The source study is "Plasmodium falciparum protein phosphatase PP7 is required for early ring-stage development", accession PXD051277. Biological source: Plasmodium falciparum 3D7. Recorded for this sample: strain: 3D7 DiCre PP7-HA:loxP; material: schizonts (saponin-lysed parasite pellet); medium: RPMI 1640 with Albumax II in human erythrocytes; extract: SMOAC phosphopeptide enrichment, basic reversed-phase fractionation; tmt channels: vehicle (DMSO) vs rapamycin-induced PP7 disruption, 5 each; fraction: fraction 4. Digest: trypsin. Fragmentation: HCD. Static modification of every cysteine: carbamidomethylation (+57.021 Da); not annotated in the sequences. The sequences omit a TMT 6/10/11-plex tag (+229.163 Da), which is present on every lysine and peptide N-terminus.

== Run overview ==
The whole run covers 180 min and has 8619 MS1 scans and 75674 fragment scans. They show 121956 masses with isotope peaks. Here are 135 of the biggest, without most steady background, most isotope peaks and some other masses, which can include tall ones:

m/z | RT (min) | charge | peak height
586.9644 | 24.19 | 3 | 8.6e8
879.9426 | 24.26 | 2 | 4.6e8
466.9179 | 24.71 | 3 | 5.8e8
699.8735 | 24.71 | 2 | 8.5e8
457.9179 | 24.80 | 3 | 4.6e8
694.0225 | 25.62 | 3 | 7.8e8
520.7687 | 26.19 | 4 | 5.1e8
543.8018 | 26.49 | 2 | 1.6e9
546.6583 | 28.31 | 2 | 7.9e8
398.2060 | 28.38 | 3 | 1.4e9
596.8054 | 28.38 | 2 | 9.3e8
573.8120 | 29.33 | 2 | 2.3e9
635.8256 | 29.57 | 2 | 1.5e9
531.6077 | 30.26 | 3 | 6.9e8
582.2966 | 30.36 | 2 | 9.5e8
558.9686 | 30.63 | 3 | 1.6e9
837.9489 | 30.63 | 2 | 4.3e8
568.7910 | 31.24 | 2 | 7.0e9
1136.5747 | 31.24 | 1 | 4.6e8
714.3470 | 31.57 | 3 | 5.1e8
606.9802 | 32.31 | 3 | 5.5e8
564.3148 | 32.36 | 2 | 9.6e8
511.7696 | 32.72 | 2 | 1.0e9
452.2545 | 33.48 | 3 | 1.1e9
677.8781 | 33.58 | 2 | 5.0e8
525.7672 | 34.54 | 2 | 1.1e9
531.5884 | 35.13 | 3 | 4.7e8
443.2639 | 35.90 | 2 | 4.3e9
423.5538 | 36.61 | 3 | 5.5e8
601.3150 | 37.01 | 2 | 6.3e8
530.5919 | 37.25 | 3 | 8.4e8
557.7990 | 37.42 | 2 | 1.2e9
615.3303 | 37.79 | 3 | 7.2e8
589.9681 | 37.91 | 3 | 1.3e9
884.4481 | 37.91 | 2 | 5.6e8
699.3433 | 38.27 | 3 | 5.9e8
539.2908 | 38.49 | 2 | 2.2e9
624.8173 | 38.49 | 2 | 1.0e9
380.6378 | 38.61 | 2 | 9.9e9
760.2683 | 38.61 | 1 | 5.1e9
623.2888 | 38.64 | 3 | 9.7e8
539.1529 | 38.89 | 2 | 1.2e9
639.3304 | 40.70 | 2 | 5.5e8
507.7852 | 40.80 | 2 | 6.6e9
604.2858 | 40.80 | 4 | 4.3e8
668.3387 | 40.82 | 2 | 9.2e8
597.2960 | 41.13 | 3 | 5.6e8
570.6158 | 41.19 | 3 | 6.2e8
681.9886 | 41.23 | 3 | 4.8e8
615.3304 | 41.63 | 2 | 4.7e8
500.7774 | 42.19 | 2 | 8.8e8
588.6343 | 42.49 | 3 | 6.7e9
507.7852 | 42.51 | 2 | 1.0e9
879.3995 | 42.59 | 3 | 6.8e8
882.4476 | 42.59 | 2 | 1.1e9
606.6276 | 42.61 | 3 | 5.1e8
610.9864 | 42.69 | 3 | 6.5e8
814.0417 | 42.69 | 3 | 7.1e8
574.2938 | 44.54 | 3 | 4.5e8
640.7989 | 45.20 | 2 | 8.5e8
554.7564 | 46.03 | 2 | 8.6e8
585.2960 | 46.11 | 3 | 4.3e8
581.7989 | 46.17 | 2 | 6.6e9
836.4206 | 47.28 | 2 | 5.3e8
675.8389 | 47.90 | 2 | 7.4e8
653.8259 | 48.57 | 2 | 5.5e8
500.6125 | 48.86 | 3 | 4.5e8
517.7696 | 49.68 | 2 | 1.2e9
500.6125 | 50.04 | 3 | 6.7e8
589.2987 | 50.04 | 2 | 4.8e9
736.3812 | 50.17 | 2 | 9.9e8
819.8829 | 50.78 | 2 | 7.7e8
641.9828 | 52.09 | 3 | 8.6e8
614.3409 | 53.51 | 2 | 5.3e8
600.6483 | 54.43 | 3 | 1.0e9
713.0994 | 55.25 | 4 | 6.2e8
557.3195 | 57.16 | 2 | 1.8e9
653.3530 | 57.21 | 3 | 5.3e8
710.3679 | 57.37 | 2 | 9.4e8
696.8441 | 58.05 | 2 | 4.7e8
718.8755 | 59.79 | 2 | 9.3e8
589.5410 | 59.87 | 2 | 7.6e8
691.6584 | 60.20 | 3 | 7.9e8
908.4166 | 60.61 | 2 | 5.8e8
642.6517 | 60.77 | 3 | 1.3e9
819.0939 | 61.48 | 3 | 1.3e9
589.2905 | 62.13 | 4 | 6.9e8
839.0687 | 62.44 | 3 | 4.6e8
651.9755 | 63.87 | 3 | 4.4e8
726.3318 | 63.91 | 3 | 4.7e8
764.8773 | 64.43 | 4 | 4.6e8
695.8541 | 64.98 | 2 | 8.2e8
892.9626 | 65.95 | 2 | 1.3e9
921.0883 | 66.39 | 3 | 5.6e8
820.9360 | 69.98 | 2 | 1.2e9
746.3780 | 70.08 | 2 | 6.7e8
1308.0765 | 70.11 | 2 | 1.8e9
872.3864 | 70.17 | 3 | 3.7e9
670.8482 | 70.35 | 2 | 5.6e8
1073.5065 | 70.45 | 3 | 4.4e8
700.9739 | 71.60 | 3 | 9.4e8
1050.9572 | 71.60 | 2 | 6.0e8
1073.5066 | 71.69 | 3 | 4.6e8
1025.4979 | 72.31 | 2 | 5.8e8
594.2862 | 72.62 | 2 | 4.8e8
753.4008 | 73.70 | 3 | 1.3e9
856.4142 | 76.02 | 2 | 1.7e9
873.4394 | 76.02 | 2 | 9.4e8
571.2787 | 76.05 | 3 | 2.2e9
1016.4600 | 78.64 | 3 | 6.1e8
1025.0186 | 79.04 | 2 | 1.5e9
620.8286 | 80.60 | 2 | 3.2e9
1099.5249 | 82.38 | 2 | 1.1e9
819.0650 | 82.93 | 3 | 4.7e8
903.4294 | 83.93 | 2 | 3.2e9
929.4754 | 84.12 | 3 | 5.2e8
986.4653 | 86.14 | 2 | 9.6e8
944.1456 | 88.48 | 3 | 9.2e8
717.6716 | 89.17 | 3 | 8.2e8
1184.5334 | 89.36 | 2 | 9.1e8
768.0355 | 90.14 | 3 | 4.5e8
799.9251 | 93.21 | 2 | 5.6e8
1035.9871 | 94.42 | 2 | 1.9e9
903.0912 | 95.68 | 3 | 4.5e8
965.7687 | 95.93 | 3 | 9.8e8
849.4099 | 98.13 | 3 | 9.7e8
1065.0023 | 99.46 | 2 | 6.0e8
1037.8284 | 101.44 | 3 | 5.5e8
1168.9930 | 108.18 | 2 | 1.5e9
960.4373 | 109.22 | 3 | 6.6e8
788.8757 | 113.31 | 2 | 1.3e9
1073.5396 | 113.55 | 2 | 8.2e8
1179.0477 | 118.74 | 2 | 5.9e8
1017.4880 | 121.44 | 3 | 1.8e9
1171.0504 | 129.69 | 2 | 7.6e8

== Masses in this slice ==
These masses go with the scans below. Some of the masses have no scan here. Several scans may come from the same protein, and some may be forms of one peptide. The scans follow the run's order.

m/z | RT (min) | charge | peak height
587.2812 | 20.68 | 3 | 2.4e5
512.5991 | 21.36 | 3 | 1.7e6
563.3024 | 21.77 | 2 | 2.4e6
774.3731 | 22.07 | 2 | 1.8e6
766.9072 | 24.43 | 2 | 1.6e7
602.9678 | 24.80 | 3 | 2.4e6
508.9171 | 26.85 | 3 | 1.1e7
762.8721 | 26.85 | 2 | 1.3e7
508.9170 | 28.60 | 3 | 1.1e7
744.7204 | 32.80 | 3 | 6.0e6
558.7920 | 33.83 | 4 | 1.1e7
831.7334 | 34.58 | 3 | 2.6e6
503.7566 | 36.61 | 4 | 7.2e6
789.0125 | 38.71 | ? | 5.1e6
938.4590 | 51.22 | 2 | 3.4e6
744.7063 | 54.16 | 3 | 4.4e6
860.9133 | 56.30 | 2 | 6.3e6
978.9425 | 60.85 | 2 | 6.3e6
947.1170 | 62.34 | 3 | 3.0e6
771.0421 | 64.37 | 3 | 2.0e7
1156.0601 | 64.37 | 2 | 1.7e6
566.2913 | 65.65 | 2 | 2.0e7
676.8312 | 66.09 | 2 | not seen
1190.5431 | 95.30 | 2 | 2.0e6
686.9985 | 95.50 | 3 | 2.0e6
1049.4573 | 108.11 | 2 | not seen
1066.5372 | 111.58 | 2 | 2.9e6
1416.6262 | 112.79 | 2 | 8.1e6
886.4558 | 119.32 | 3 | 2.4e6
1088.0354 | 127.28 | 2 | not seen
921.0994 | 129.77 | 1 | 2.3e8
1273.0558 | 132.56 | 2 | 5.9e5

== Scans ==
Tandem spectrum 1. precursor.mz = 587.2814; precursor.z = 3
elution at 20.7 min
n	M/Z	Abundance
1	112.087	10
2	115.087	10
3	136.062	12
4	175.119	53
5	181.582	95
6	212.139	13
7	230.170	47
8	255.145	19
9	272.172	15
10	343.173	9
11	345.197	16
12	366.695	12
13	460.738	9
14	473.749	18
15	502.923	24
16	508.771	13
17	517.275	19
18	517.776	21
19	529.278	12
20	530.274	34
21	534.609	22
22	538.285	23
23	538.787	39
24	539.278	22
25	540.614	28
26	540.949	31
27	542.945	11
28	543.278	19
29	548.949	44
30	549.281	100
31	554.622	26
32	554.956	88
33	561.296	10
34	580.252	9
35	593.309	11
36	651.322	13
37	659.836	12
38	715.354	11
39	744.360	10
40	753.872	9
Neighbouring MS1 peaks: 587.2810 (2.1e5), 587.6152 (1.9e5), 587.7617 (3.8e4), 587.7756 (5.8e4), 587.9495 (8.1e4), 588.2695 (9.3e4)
Identified fragments: 112.087 Imm-R-NH3, 175.119 y1, 230.170 cleaved tag, 255.145 y2-NH3, 272.172 y2, 345.197 b1, 366.695 b5++, 554.622 precursor-H3PO4+++, 561.296 y5, 715.354 b5-NH3
Candidate sequences:
1. DSSGRS[+79.9663]SGRSTTPR: 30%
2. DSSGRSS[+79.9663]GRSTTPR: 25%
3. DSSGRSSGRSTT[+79.9663]PR: 15%
4. DSSGRSSGRS[+79.9663]TTPR: 5%
Source protein: Early transcribed membrane protein 10.2 (PF3D7_1033200, Q8IJ76), if the peptide is right

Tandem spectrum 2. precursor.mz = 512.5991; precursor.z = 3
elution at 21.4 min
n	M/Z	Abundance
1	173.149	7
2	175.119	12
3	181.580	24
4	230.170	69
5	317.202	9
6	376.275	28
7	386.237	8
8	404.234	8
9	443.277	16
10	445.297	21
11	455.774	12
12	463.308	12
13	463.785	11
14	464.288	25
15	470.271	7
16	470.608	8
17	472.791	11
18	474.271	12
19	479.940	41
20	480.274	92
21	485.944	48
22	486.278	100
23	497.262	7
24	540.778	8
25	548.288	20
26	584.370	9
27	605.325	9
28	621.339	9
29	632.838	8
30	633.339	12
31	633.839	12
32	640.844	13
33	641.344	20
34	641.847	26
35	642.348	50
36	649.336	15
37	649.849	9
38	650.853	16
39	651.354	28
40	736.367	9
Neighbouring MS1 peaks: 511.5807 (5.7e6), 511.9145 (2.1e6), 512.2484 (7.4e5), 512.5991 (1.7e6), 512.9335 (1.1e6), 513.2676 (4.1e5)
Identified fragments: 230.170 cleaved tag, 317.202 b1, 376.275 y1, 404.234 b2, 445.297 y2-H3PO4, 479.940 precursor-H3PO4+++, 497.262 b8++, 548.288 b4, 621.339 a5, 649.336 b5, 736.367 b6
Candidate sequences:
1. SSSGTSTRS[+79.9663]K: 50%
2. SSSGTST[+79.9663]RSK: 40%
3. SSSGTS[+79.9663]TRSK: 5%
Source protein: Early transcribed membrane protein 10.2 (PF3D7_1033200, Q8IJ76)

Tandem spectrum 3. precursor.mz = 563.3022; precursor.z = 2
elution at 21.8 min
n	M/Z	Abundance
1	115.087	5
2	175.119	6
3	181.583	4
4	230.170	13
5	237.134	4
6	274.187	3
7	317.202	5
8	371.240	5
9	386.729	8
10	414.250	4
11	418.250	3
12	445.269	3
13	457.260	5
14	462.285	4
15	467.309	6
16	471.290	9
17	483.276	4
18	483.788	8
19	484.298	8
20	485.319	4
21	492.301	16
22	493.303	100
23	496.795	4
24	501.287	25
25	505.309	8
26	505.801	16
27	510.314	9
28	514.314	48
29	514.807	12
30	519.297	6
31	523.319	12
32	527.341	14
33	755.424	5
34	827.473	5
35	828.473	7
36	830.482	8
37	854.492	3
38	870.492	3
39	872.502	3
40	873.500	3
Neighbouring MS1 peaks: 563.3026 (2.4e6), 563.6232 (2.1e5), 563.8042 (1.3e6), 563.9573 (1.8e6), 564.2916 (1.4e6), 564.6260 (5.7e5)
Identified fragments: 175.119 y1, 230.170 cleaved tag, 274.187 y2, 317.202 b1, 418.250 b2, 501.287 b3-H3PO4, 510.314 y4-NH3, 514.314 precursor-H3PO4++, 527.341 y4
Candidate sequences:
1. STT[+79.9663]PRVR: 98%
Source protein: Early transcribed membrane protein 10.2 (PF3D7_1033200, Q8IJ76)

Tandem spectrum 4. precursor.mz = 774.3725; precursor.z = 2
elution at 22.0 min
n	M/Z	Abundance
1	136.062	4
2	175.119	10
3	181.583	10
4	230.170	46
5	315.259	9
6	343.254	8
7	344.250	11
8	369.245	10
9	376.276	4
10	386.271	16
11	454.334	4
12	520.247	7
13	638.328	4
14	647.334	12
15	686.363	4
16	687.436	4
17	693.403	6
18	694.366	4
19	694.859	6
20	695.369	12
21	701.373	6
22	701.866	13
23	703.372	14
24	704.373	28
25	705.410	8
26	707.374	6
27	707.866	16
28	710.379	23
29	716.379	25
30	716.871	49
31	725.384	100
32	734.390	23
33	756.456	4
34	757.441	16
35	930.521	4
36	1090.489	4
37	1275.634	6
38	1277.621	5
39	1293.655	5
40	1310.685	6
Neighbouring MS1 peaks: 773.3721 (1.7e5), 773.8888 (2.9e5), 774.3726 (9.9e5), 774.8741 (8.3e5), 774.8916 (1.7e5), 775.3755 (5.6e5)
Identified fragments: 175.119 y1, 230.170 cleaved tag, 315.259 a1, 343.254 b1, 520.247 y5, 638.328 b11-H3PO4++, 725.384 precursor-H3PO4++, 756.456 b5-H2O, 757.441 b5-NH3, 930.521 b7-H3PO4, 1275.634 b11-H3PO4
Candidate sequences:
1. ISTSRSS[+79.9663]GSSNR: 30%
2. IS[+79.9663]TSRSSGSSNR: 20%
3. ISTS[+79.9663]RSSGSSNR: 15%
4. ISTSRS[+79.9663]SGSSNR: 10%
Source protein: Early transcribed membrane protein 10.2 (PF3D7_1033200, Q8IJ76), if the peptide is right

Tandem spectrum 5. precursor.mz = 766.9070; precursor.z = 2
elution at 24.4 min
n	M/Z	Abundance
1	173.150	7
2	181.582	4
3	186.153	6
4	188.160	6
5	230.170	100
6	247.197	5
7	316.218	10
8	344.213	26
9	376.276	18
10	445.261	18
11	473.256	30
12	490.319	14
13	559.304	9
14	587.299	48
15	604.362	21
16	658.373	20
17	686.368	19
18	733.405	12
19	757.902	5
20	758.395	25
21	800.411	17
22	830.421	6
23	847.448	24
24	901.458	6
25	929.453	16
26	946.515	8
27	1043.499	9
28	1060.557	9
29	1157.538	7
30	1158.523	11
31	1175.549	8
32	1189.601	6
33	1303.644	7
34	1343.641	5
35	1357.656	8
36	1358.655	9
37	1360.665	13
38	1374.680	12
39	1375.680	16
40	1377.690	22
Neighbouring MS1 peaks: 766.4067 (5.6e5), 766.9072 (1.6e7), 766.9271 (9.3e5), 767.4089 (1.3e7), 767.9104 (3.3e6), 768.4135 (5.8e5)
Identified fragments: 230.170 cleaved tag, 316.218 a1, 344.213 b1, 376.276 y1, 445.261 a2, 473.256 b2, 490.319 y2, 559.304 a3, 587.299 b3, 604.362 y3, 658.373 a4, 686.368 b4, 733.405 y4, 757.902 precursor-H2O++, 758.395 precursor-NH3++, 800.411 b5, 830.421 y5-NH3, 847.448 y5, 901.458 a6, 929.453 b6, 946.515 y6, 1043.499 b7, 1060.557 y7, 1157.538 b8, 1189.601 y8
Candidate sequences:
1. NENVNENNK: 99%
Source protein: ADP-ribosylation factor GTPase-activating protein (PF3D7_1244600, Q8I4Y5)

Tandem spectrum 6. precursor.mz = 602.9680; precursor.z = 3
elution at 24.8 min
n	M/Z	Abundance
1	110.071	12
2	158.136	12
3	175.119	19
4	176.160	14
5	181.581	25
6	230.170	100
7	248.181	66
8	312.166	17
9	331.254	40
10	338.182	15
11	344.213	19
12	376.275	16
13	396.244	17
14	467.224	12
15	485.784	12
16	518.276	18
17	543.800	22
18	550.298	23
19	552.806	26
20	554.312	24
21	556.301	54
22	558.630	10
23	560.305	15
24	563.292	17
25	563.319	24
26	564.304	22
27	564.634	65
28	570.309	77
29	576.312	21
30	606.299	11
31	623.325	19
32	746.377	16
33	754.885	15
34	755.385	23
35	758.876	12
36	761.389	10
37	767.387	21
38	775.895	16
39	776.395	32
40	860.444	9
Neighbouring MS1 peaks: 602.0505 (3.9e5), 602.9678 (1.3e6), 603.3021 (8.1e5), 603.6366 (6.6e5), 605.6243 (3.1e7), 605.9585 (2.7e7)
Identified fragments: 175.119 y1, 230.170 cleaved tag, 312.166 y4++, 338.182 y2, 344.213 b1, 543.800 b6-H3PO4++, 570.309 precursor-H3PO4+++, 606.299 y4-NH3, 623.325 y4
Candidate sequences:
1. NS[+79.9663]SKNDERYR: 45%
2. NSS[+79.9663]KNDERYR: 45%
Source protein: Chloroquine resistance transporter (CRT, Q8IBZ9)

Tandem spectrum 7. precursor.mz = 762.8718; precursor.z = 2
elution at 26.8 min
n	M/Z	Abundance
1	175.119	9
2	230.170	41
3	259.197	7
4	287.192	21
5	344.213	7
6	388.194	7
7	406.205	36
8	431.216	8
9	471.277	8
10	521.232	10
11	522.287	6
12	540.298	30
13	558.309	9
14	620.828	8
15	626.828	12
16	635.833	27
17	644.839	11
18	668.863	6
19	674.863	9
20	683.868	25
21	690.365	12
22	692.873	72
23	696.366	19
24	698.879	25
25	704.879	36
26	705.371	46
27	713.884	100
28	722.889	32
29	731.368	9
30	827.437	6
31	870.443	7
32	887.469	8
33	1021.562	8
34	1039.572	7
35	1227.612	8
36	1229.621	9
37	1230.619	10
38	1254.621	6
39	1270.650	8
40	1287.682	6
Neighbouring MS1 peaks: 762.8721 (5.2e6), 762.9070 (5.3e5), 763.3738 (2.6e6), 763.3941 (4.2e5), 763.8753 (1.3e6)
Identified fragments: 175.119 y1, 230.170 cleaved tag, 259.197 a1, 287.192 b1, 388.194 y4-H2O, 406.205 y4, 471.277 b3, 521.232 y5, 540.298 b4-H3PO4, 626.828 b11-H3PO4++, 713.884 precursor-H3PO4++, 870.443 y8-NH3, 887.469 y8, 1021.562 b8-H3PO4
Candidate sequences:
1. GPSS[+79.9663]PLRDSSGR: 98%
Source protein: Early transcribed membrane protein 10.2 (PF3D7_1033200, Q8IJ76)

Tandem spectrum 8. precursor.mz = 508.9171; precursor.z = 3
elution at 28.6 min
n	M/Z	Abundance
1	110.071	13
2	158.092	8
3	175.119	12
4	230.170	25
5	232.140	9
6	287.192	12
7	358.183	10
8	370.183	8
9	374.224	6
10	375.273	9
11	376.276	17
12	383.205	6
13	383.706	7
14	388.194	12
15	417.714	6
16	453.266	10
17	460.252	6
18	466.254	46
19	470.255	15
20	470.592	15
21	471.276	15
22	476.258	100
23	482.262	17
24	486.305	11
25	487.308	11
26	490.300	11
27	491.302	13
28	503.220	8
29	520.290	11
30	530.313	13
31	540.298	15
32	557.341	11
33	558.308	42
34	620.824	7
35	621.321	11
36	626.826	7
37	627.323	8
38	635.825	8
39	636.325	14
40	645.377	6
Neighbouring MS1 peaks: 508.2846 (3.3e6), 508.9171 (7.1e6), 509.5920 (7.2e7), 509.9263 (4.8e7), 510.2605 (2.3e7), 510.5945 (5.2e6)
The same neutral mass as scan 7, at another charge, but 2 min later. A modification may sit on another residue here, which would move the fragments between the two sites. The peaks in common include that scan's b1, b3 and y1.
Identified fragments: 158.092 y1-NH3, 175.119 y1, 230.170 cleaved tag, 232.140 y2, 287.192 b1, 388.194 y4-H3PO4, 453.266 b3-H2O, 471.276 b3, 476.258 precursor-H3PO4+++, 482.262 int. PSSPL, 503.220 y5-H3PO4, 520.290 b8++, 530.313 a4, 540.298 b4-H2O, 558.308 b4, 626.826 b11-H3PO4++, 627.323 b11-H3PO4++ isotope
Candidate sequences:
1. GPSSPLRDSS[+79.9663]GR: 60%
2. GPSSPLRDS[+79.9663]SGR: 35%
Source protein: Early transcribed membrane protein 10.2 (PF3D7_1033200, Q8IJ76)

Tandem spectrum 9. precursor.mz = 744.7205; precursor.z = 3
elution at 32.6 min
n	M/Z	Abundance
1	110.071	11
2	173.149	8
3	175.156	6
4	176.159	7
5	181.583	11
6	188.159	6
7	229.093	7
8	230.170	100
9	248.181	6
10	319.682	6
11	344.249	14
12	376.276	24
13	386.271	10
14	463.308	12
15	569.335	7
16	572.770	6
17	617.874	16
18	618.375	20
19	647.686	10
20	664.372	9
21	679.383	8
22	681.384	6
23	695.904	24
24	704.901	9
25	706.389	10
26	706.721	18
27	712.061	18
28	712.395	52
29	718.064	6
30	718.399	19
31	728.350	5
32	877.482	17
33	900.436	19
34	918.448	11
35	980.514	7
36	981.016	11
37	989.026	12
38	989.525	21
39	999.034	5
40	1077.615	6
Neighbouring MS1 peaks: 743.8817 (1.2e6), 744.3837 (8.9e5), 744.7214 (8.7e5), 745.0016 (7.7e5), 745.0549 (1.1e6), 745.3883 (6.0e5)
Identified fragments: 230.170 cleaved tag, 376.276 y1, 386.271 b1, 463.308 y2, 569.335 b3-H3PO4, 617.874 y7++, 618.375 y7++ isotope, 679.383 y4, 712.061 precursor-H3PO4+++, 877.482 y6, 900.436 b6-H3PO4
Candidate sequences:
1. RNS[+79.9663]SEDKPTSESK: 65%
2. RNSS[+79.9663]EDKPTSESK: 30%
Source protein: Early transcribed membrane protein 10.2 (PF3D7_1033200, Q8IJ76)

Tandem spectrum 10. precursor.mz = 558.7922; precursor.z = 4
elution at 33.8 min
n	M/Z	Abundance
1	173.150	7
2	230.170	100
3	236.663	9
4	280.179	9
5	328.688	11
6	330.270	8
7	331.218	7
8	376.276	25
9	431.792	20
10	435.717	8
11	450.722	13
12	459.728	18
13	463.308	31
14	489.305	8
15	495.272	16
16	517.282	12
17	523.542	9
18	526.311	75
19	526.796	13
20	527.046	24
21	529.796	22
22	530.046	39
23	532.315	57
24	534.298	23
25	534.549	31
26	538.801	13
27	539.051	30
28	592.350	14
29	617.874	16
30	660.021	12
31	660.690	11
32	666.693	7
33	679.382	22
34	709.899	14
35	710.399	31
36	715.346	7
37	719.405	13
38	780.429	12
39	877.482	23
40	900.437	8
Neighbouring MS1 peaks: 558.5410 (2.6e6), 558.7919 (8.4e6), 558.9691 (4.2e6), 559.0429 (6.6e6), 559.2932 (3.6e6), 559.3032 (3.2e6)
Identified fragments: 230.170 cleaved tag, 328.688 b4-H3PO4++, 376.276 y1, 450.722 b6-H3PO4++, 463.308 y2, 534.298 precursor-H3PO4++++, 534.549 precursor-H3PO4++++ isotope, 592.350 y3, 617.874 y7++, 679.382 y4, 780.429 y5, 877.482 y6, 900.437 b6-H3PO4
Candidate sequences:
1. RNSS[+79.9663]EDKPTSESK: 70%
2. RNS[+79.9663]SEDKPTSESK: 30%
Source protein: Early transcribed membrane protein 10.2 (PF3D7_1033200, Q8IJ76)

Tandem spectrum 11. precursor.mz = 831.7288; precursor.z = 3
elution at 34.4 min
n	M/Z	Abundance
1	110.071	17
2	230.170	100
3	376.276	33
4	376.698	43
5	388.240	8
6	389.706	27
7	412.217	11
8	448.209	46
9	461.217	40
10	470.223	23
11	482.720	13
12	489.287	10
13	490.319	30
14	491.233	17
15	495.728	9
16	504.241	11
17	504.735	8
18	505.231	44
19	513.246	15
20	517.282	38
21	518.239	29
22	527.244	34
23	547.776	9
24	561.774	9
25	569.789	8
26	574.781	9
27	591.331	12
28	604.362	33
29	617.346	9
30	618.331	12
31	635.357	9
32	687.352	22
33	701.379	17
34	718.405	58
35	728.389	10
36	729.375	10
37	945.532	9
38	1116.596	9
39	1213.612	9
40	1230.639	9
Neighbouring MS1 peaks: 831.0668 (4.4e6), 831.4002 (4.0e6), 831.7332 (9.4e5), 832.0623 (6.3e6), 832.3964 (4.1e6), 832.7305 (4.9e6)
Identified fragments: 230.170 cleaved tag, 376.276 y1, 376.698 y4++, 388.240 b2, 461.217 y5-NH3++, 489.287 a3, 490.319 y2, 517.282 b3
Candidate sequences:
1. GTEYSGIDSETWWDM[+15.9949]NK: 30%
Source protein: VAR2CSA (A7KYF3), if the peptide is right

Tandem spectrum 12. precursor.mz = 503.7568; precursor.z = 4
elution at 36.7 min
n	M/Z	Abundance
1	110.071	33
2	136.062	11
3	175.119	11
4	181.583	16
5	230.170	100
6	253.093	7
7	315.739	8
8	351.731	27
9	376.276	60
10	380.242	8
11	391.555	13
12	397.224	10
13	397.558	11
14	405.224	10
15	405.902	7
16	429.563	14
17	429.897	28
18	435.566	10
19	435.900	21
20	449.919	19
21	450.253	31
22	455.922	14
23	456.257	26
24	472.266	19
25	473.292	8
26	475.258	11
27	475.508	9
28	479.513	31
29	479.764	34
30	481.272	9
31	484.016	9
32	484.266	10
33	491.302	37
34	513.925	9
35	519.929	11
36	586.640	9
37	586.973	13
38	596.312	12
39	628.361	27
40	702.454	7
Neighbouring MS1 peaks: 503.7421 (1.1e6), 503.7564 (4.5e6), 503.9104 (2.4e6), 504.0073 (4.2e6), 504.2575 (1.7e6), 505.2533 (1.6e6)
Identified fragments: 110.071 Imm-H, 230.170 cleaved tag, 351.731 b2++, 376.276 y1, 473.292 y2-H2O, 491.302 y2, 628.361 y3, 702.454 b2
Candidate sequences:
1. KDERS[+79.9663]DDHDK: 90%
Source protein: DNA repair protein rhp16, putative (PF3D7_1250800, Q8I4S6)

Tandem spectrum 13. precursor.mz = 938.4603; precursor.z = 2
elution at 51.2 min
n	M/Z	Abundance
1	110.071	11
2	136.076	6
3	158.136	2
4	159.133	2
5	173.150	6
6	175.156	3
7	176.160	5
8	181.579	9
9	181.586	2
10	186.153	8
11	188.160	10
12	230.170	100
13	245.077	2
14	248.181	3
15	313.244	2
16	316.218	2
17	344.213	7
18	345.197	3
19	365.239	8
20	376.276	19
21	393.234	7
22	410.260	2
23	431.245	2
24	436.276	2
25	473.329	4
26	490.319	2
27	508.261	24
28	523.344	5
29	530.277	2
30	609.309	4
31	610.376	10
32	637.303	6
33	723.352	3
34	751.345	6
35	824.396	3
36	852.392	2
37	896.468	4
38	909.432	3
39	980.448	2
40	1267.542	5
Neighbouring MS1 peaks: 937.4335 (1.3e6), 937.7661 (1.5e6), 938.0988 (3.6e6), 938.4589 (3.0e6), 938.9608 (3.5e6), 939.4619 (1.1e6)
Identified fragments: 136.076 Imm-Y, 230.170 cleaved tag, 365.239 a1, 376.276 y1, 393.234 b1, 508.261 b2, 523.344 y2, 609.309 a3, 610.376 y3, 637.303 b3, 723.352 a4, 751.345 b4, 824.396 a5, 852.392 b5, 896.468 y6, 980.448 b6
Candidate sequences:
1. YDENTQGNDSFK: 99%
Source protein: Early transcribed membrane protein 10.2 (PF3D7_1033200, Q8IJ76)

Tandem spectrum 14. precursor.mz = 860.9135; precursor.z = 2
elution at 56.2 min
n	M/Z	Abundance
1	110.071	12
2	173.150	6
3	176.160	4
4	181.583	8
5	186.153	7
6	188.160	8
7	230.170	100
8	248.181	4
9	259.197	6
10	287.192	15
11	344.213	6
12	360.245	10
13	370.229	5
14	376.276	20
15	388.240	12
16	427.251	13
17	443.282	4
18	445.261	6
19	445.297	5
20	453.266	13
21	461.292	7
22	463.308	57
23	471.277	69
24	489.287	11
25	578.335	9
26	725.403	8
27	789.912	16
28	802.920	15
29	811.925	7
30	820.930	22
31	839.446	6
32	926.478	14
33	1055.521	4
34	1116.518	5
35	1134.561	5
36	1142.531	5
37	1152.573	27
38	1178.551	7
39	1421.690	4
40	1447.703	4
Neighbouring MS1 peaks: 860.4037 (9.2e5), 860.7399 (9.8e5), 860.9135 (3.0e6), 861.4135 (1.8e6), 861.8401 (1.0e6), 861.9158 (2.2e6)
Identified fragments: 230.170 cleaved tag, 259.197 a1, 287.192 b1, 360.245 a2, 370.229 b2-H2O, 376.276 y1, 388.240 b2, 445.297 y2-H2O, 463.308 y2, 471.277 b3-H3PO4, 578.335 y3, 725.403 y4, 811.925 precursor-H3PO4++, 839.446 y5, 926.478 y6, 1055.521 y7, 1134.561 y8-H2O, 1152.573 y8
Candidate sequences:
1. GTT[+79.9663]PESNFDSK: 98%
Source protein: Early transcribed membrane protein 10.2 (PF3D7_1033200, Q8IJ76)

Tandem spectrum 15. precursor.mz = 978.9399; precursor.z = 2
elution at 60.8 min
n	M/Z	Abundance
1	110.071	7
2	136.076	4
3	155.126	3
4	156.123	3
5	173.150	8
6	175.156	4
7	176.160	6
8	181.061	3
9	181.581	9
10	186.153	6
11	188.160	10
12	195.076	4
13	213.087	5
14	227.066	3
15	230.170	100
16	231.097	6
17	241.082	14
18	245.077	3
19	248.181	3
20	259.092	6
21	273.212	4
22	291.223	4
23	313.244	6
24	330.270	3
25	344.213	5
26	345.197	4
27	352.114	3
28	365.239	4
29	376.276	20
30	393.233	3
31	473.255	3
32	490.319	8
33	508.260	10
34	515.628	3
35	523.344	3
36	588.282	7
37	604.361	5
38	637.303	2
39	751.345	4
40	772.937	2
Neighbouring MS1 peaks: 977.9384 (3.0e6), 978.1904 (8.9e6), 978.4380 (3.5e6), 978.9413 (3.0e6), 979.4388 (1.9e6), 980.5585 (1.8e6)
Identified fragments: 136.076 Imm-Y, 230.170 cleaved tag, 365.239 a1, 376.276 y1, 393.233 b1, 508.260 b2, 523.344 y2, 637.303 b3, 751.345 b4
Candidate sequences:
1. YDENTQGNDS[+79.9663]FK with an M+1 precursor: 35%
2. YDENT[+79.9663]QGNDSFK with an M+1 precursor: 30%
Source protein: Early transcribed membrane protein 10.2 (PF3D7_1033200, Q8IJ76), if the peptide is right

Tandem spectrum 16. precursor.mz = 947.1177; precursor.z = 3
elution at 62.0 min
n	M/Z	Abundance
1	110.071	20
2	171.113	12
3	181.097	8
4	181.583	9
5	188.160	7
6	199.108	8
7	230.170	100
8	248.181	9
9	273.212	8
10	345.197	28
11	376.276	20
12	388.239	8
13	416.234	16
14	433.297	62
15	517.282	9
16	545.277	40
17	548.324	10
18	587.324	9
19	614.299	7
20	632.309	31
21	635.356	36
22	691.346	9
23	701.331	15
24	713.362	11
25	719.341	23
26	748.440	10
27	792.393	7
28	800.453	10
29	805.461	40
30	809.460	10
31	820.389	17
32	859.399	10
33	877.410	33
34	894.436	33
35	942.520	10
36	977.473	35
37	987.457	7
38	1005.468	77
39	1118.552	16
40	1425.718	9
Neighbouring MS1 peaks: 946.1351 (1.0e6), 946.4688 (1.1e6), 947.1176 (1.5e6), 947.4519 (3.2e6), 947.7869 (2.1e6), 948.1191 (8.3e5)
Identified fragments: 110.071 Imm-H, 171.113 int. GI, 181.097 int. PT-H2O, 199.108 int. PT, 230.170 cleaved tag, 345.197 b1, 376.276 y1, 388.239 a2, 416.234 b2, 433.297 y2, 517.282 a3, 545.277 b3, 548.324 y3, 614.299 b4-H2O, 632.309 b4, 635.356 y4, 691.346 a5, 701.331 b5-H2O, 713.362 y12-H3PO4++, 719.341 b5, 748.440 y5, 792.393 a6, 805.461 y6, 820.389 b6, 859.399 b7-H2O, 877.410 b7, 942.520 y7, 977.473 a8, 987.457 b8-H2O, 1005.468 b8, 1118.552 b9, 1425.718 y12-H3PO4
Candidate sequences:
1. DAESSTGQIPTPTES[+79.9663]SHGISDGK: 40%
2. DAESSTGQIPTPTESS[+79.9663]HGISDGK: 30%
3. DAESSTGQIPTPT[+79.9663]ESSHGISDGK: 20%
Source protein: Early transcribed membrane protein 10.2 (PF3D7_1033200, Q8IJ76)

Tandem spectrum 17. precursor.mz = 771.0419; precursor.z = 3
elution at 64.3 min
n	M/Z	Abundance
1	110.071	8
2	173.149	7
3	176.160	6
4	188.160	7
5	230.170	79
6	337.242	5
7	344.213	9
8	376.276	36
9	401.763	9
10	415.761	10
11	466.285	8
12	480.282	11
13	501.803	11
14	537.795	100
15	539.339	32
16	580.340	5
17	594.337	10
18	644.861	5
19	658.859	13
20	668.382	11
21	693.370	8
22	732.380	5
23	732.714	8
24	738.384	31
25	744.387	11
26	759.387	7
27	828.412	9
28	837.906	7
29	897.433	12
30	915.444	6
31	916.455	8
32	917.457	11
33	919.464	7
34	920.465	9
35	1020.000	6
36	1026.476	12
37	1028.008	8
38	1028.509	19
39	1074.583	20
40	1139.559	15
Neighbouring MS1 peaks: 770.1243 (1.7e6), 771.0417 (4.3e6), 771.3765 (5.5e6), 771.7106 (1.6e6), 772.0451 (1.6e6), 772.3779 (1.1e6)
Identified fragments: 230.170 cleaved tag, 344.213 b1, 376.276 y1, 415.761 b3++, 480.282 b4++, 537.795 b5++, 539.339 y2, 594.337 b6++, 658.859 b7++, 668.382 y3, 693.370 b8-H3PO4++, 738.384 precursor-H3PO4+++, 828.412 y4, 837.906 b10-H3PO4++, 897.433 y5-H3PO4, 1026.476 y6-H3PO4, 1074.583 b5, 1139.559 y7-H3PO4
Candidate sequences:
1. NKEEDLES[+79.9663]CEYK: 99%
Source protein: ATP-dependent RNA helicase DDX42, putative (PF3D7_0321600, O97290)

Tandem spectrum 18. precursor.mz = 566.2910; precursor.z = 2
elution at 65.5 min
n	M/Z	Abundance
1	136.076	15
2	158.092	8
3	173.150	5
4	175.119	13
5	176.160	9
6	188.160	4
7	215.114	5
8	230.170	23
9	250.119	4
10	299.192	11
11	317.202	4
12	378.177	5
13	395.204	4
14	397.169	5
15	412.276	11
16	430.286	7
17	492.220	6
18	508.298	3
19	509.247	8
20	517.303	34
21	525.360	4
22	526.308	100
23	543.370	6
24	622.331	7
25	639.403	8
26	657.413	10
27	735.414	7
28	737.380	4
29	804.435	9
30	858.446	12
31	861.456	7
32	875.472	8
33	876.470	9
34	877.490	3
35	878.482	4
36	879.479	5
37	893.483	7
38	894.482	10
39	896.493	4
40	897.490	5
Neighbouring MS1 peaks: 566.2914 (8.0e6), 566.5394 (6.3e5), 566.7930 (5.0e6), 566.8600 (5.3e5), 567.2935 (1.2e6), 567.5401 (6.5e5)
Identified fragments: 136.076 Imm-Y, 158.092 y1-NH3, 175.119 y1, 215.114 y2-NH3, 230.170 cleaved tag, 378.177 y3-NH3, 395.204 y3, 397.169 b1, 412.276 b2-H3PO4, 492.220 y4-NH3, 509.247 y4, 517.303 precursor-H3PO4++, 525.360 b3-H3PO4, 622.331 y5, 639.403 b4-H3PO4, 735.414 y6, 737.380 b4
Candidate sequences:
1. S[+79.9663]LINYGR: 99%
Source protein: ADP-ribosylation factor GTPase-activating protein (PF3D7_1244600, Q8I4Y5)

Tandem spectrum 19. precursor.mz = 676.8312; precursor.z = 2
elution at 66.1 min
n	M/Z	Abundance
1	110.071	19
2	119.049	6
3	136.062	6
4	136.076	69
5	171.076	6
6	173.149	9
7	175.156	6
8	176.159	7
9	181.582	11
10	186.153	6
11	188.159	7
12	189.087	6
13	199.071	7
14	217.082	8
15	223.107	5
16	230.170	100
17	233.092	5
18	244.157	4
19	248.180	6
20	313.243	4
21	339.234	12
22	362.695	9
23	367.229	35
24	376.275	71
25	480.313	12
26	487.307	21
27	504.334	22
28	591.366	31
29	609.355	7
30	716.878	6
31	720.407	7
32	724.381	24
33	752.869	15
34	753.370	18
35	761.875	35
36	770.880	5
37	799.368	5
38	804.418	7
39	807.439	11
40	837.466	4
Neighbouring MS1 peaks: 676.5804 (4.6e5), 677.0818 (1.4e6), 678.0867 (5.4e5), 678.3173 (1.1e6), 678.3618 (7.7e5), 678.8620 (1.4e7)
Identified fragments: no assignments
Candidate sequences: no reliable match

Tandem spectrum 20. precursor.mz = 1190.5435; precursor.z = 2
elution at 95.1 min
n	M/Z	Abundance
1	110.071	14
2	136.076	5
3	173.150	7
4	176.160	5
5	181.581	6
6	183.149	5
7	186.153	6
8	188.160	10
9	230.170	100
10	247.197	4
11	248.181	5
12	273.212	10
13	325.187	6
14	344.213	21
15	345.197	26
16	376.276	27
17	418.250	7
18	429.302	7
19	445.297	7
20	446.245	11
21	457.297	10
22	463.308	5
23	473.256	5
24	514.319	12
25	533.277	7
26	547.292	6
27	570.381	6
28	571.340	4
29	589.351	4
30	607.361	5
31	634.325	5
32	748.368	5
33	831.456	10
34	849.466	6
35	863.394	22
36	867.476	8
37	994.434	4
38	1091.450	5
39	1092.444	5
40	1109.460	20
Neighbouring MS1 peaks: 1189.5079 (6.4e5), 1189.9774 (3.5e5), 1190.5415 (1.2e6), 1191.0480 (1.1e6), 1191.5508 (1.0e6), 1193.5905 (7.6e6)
Identified fragments: 136.076 Imm-Y, 230.170 cleaved tag, 325.187 int. PLN, 345.197 b1, 376.276 y1, 418.250 a2, 445.297 y2-H2O, 446.245 b2, 463.308 y2, 533.277 b3, 589.351 y4-H3PO4, 634.325 b4, 748.368 b5, 849.466 y6-H3PO4, 863.394 b6, 994.434 b7, 1091.450 b8-H2O, 1092.444 b8-NH3, 1109.460 b8
Candidate sequences:
1. DTSTNDMDPLNPYGS[+79.9663]SK: 70%
2. DTSTNDMDPLNPYGSS[+79.9663]K: 25%
Source protein: Early transcribed membrane protein 10.2 (PF3D7_1033200, Q8IJ76)

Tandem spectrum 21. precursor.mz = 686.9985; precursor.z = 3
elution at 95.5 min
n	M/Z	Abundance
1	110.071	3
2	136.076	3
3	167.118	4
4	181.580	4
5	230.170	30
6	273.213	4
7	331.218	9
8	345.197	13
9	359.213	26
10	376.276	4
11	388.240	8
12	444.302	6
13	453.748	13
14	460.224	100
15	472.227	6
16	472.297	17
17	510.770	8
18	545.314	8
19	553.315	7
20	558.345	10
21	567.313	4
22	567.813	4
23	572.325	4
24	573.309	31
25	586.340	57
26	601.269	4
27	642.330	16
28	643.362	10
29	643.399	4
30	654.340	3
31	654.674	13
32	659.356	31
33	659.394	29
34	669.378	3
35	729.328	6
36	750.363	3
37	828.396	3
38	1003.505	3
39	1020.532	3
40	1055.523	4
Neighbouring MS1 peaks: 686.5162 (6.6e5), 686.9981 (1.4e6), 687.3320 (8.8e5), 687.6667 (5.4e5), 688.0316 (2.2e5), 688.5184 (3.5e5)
Identified fragments: 136.076 Imm-Y, 230.170 cleaved tag, 453.748 b5++, 472.227 y5-H3PO4, 510.770 b6++, 567.313 b7++, 567.813 b7++ isotope, 601.269 y6-H3PO4, 642.330 y12-H3PO4++, 654.340 precursor-H3PO4+++, 729.328 y7-H3PO4, 828.396 y8-H3PO4, 1003.505 b6-NH3, 1020.532 b6, 1055.523 y10-H3PO4
Candidate sequences:
1. YRELDNLVQEGNGS[+79.9663]R: 90%
Source protein: Chloroquine resistance transporter (CRT, Q8IBZ9)

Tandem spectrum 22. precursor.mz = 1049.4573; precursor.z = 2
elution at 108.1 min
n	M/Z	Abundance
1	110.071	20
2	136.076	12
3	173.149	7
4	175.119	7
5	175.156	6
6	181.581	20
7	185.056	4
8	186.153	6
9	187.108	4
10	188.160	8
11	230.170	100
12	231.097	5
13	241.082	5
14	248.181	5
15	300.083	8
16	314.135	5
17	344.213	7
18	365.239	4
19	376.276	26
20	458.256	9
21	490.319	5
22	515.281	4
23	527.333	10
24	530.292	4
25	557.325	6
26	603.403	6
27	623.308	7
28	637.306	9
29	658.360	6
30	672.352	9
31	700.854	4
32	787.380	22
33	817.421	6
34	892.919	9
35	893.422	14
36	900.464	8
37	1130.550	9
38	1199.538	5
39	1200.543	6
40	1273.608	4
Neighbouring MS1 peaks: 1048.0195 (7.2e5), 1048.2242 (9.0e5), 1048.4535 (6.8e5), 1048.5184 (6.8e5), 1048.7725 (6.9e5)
Identified fragments: 230.170 cleaved tag, 344.213 b1, 376.276 y1, 603.403 y3
Candidate sequences:
1. NT[+79.9663]S[+79.9663]TT[+79.9663]QS[+79.9663]ILNLK: 10%
2. NT[+79.9663]S[+79.9663]T[+79.9663]TQS[+79.9663]ILNLK: 10%
3. NTS[+79.9663]T[+79.9663]T[+79.9663]QS[+79.9663]ILNLK: 10%
4. NT[+79.9663]ST[+79.9663]T[+79.9663]QS[+79.9663]ILNLK: 5%
Source protein: DNA repair protein rhp16, putative (PF3D7_1250800, Q8I4S6), if the peptide is right

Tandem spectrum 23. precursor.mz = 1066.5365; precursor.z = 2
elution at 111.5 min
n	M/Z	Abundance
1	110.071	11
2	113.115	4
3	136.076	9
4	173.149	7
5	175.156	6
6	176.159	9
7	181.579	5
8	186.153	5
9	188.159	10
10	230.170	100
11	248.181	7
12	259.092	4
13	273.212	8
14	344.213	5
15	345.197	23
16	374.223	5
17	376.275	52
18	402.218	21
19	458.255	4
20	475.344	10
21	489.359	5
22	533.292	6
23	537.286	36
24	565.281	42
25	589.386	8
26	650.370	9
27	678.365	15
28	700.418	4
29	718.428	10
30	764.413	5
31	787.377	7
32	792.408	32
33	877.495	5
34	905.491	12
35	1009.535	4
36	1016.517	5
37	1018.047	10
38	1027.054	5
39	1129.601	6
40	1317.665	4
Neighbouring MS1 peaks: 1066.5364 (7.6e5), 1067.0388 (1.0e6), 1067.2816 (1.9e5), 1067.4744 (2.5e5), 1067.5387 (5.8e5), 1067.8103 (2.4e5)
Identified fragments: 136.076 Imm-Y, 230.170 cleaved tag, 345.197 b1, 374.223 a2, 376.275 y1, 402.218 b2, 475.344 y2, 537.286 a3, 565.281 b3, 589.386 y3, 650.370 a4, 678.365 b4, 700.418 y4-H2O, 718.428 y4, 764.413 a5, 792.408 b5, 877.495 a6, 905.491 b6, 1016.517 y7-H3PO4, 1129.601 y8-H3PO4
Candidate sequences:
1. DGYINLLS[+79.9663]NDENVK: 99%
Source protein: DNA repair protein rhp16, putative (PF3D7_1250800, Q8I4S6)

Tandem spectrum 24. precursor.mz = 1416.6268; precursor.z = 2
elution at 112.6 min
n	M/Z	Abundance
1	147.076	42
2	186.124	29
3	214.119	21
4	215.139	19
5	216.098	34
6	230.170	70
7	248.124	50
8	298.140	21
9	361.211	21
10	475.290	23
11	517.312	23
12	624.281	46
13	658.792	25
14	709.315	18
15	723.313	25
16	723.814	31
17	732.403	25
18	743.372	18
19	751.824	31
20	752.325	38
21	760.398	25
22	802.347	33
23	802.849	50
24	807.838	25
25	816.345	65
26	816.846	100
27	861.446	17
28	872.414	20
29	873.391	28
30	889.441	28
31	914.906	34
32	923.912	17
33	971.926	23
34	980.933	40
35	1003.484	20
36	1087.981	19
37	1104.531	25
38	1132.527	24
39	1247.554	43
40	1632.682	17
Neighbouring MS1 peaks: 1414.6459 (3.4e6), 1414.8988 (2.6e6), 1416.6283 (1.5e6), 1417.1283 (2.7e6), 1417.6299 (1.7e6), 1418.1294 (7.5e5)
Identified fragments: 147.076 y1, 230.170 cleaved tag, 248.124 y2, 361.211 b1, 517.312 b2, 732.403 a4, 743.372 b4-NH3, 751.824 b11-H3PO4++, 752.325 b11-H3PO4++ isotope, 760.398 b4, 816.345 b12-H3PO4++, 816.846 b12-H3PO4++ isotope, 861.446 a5, 872.414 b5-NH3, 889.441 b5, 1003.484 b6, 1104.531 a7, 1132.527 b7, 1247.554 b8
Candidate sequences:
1. MRNEENEDS[+79.9663]EGELTNVDSIITQ: 99%
Source protein: Chloroquine resistance transporter (CRT, Q8IBZ9)

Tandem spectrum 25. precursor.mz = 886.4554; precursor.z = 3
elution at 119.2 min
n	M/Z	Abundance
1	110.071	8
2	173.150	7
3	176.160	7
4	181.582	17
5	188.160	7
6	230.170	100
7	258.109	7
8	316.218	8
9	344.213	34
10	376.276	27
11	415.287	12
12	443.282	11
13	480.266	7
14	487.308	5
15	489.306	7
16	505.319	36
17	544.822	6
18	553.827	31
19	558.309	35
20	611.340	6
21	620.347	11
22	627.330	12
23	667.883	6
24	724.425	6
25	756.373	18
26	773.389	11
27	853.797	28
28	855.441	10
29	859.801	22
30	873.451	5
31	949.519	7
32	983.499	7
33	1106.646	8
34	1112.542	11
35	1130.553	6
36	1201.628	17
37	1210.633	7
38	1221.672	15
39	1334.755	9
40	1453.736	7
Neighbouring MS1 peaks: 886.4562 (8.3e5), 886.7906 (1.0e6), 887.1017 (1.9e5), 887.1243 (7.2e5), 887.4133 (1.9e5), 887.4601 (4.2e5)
Identified fragments: 230.170 cleaved tag, 258.109 int. QE, 316.218 a1, 344.213 b1, 376.276 y1, 415.287 a2, 443.282 b2, 487.308 y2-H2O, 489.306 y4++, 505.319 y2, 544.822 y5-H2O++, 553.827 y5++, 558.309 b3, 611.340 y6++, 620.347 y3, 627.330 b4-H3PO4, 667.883 y7++, 724.425 y8++, 756.373 b5-H3PO4, 853.797 precursor-H3PO4+++, 855.441 b6-H3PO4, 983.499 b7-H3PO4, 1106.646 y5, 1112.542 b8-H3PO4, 1221.672 y6, 1334.755 y7, 1453.736 b11-H3PO4
Candidate sequences:
1. NVDS[+79.9663]EVQEIIDEKDEK: 99%
Source protein: Early transcribed membrane protein 10.2 (PF3D7_1033200, Q8IJ76)

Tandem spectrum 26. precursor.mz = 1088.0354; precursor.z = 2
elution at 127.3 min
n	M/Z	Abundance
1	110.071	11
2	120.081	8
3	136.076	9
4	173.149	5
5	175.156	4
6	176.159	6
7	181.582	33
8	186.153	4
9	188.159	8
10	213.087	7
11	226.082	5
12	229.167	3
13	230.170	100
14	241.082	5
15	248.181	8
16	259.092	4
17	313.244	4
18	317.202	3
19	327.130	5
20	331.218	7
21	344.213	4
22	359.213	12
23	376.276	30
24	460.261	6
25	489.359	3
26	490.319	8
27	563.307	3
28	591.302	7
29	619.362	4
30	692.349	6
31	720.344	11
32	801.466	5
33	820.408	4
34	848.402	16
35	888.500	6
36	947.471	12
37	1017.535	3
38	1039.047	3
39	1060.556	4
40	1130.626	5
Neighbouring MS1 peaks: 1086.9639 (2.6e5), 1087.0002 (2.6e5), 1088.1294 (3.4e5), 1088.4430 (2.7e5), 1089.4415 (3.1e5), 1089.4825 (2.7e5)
Identified fragments: 230.170 cleaved tag, 331.218 a1, 359.213 b1, 376.276 y1, 460.261 b2, 490.319 y3, 563.307 a3, 591.302 b3, 619.362 y4, 692.349 a4, 720.344 b4, 801.466 y6-H3PO4, 820.408 a5, 848.402 b5, 888.500 y7-H3PO4, 947.471 b6, 1017.535 y8-H3PO4, 1039.047 precursor-H3PO4++, 1060.556 b7, 1130.626 y9-H3PO4
Candidate sequences:
1. ETMEQVIESLS[+79.9663]EGGK: 85%
2. ETMEQVIES[+79.9663]LSEGGK: 10%
Source protein: DNA repair protein rhp16, putative (PF3D7_1250800, Q8I4S6)

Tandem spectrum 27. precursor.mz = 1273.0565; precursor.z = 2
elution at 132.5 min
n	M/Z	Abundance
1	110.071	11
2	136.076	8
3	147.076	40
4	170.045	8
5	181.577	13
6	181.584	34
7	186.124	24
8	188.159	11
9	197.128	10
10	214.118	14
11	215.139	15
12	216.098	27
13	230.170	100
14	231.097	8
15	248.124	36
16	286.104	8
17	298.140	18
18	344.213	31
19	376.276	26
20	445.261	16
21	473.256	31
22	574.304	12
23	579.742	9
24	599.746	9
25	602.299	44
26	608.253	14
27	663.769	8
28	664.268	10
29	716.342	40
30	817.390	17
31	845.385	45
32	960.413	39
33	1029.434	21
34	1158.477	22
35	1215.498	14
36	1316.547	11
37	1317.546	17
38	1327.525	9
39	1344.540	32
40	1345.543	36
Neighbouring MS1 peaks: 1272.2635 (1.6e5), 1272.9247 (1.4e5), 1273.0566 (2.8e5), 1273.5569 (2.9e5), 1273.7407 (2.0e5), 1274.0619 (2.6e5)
Relative to scan 24, the neutral mass is about 287.14 Da lighter. The peaks in common include that scan's y1 and y2. Shifted by that mass: scan 24's b4 to 473.256 (b2 here), b5 to 602.299 (b3 here), b6 to 716.342 (b4 here), b7 to 845.385 (b5 here), b8 to 960.413 (b6 here).
Identified fragments: 147.076 y1, 186.124 int. NV-CO, 197.128 int. LT-H2O, 214.118 int. NV, 215.139 int. LT, 216.098 int. TN, 230.170 cleaved tag, 231.097 y2-NH3, 248.124 y2, 344.213 b1, 445.261 a2, 473.256 b2, 574.304 a3, 602.299 b3, 716.342 b4, 817.390 a5, 845.385 b5, 960.413 b6, 1029.434 b7-H3PO4, 1158.477 b8-H3PO4, 1215.498 b9-H3PO4, 1344.540 b10-H3PO4, 1345.543 b10-H3PO4 isotope
Candidate sequences:
1. NEENEDS[+79.9663]EGELTNVDSIITQ: 99%
Source protein: Chloroquine resistance transporter (CRT, Q8IBZ9)

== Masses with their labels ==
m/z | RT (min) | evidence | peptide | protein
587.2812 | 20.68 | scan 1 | DSSGRS[+79.9663]SGRSTTPR (only a guess) | Early transcribed membrane protein 10.2 (Q8IJ76), if the peptide is right
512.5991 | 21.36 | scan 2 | SSSGTSTRS[+79.9663]K (site uncertain) | Early transcribed membrane protein 10.2 (Q8IJ76)
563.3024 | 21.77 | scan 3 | STT[+79.9663]PRVR | Early transcribed membrane protein 10.2 (Q8IJ76)
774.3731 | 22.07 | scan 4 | ISTSRSS[+79.9663]GSSNR (only a guess) | Early transcribed membrane protein 10.2 (Q8IJ76), if the peptide is right
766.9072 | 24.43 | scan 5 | NENVNENNK | ADP-ribosylation factor GTPase-activating protein (Q8I4Y5)
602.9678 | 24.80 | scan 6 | NS[+79.9663]SKNDERYR (site uncertain) | CRT
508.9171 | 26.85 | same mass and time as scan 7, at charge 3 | GPSS[+79.9663]PLRDSSGR | Early transcribed membrane protein 10.2 (Q8IJ76)
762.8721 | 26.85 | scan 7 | GPSS[+79.9663]PLRDSSGR | Early transcribed membrane protein 10.2 (Q8IJ76)
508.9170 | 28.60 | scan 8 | GPSSPLRDSS[+79.9663]GR (site uncertain) | Early transcribed membrane protein 10.2 (Q8IJ76)
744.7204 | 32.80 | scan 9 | RNS[+79.9663]SEDKPTSESK (site uncertain) | Early transcribed membrane protein 10.2 (Q8IJ76)
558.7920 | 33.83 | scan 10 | RNSS[+79.9663]EDKPTSESK (site uncertain) | Early transcribed membrane protein 10.2 (Q8IJ76)
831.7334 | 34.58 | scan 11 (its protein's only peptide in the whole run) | GTEYSGIDSETWWDM[+15.9949]NK (only a guess) | VAR2CSA (A7KYF3), if the peptide is right (rests on one peptide)
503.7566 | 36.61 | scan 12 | KDERS[+79.9663]DDHDK | DNA repair protein rhp16, putative (Q8I4S6)
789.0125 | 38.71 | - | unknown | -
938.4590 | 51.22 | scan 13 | YDENTQGNDSFK | Early transcribed membrane protein 10.2 (Q8IJ76)
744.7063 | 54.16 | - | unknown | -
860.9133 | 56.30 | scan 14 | GTT[+79.9663]PESNFDSK | Early transcribed membrane protein 10.2 (Q8IJ76)
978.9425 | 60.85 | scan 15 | YDENTQGNDS[+79.9663]FK with an M+1 precursor (only a guess) | Early transcribed membrane protein 10.2 (Q8IJ76), if the peptide is right
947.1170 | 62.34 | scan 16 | DAESSTGQIPTPTES[+79.9663]SHGISDGK (site uncertain) | Early transcribed membrane protein 10.2 (Q8IJ76)
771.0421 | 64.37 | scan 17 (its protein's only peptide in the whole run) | NKEEDLES[+79.9663]CEYK | ATP-dependent RNA helicase DDX42, putative (O97290) (rests on one peptide)
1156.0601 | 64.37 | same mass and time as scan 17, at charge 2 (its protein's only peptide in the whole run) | NKEEDLES[+79.9663]CEYK | ATP-dependent RNA helicase DDX42, putative (O97290) (rests on one peptide)
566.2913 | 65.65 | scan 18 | S[+79.9663]LINYGR | ADP-ribosylation factor GTPase-activating protein (Q8I4Y5)
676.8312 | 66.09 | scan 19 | unknown | -
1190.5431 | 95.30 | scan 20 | DTSTNDMDPLNPYGS[+79.9663]SK (site uncertain) | Early transcribed membrane protein 10.2 (Q8IJ76)
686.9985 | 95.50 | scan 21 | YRELDNLVQEGNGS[+79.9663]R | CRT
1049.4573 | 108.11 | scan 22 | NT[+79.9663]S[+79.9663]TT[+79.9663]QS[+79.9663]ILNLK (only a guess) | DNA repair protein rhp16, putative (Q8I4S6), if the peptide is right
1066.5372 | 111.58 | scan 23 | DGYINLLS[+79.9663]NDENVK | DNA repair protein rhp16, putative (Q8I4S6)
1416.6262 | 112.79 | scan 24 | MRNEENEDS[+79.9663]EGELTNVDSIITQ | CRT
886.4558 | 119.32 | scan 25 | NVDS[+79.9663]EVQEIIDEKDEK | Early transcribed membrane protein 10.2 (Q8IJ76)
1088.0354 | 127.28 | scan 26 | ETMEQVIESLS[+79.9663]EGGK (site uncertain) | DNA repair protein rhp16, putative (Q8I4S6)
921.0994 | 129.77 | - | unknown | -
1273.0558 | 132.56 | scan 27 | NEENEDS[+79.9663]EGELTNVDSIITQ | CRT

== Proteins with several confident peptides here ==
- Scans 2, 3, 7, 8, 9, 10, 13, 14, 16, 20 and 25: 9 peptides of Early transcribed membrane protein 10.2 (PF3D7_1033200, Q8IJ76). These scans cover residues 83-98, 172-183, 211-233, 235-275, 321-342 and 347-353 of its 355 residues. Scans 1, 4 and 15 may belong here too.
- Scans 5 and 18: 2 peptides of ADP-ribosylation factor GTPase-activating protein (PF3D7_1244600, Q8I4Y5). These scans cover residues 133-148 of its 332 residues.
- Scans 6, 21, 24 and 27: 4 peptides of Chloroquine resistance transporter (CRT, Q8IBZ9). These scans cover residues 12-34 and 403-424 of its 424 residues.
- Scans 12, 23 and 26: 3 peptides of DNA repair protein rhp16, putative (PF3D7_1250800, Q8I4S6). These scans cover residues 279-288, 670-684 and 1406-1419 of its 1647 residues. Scan 22 may belong here too.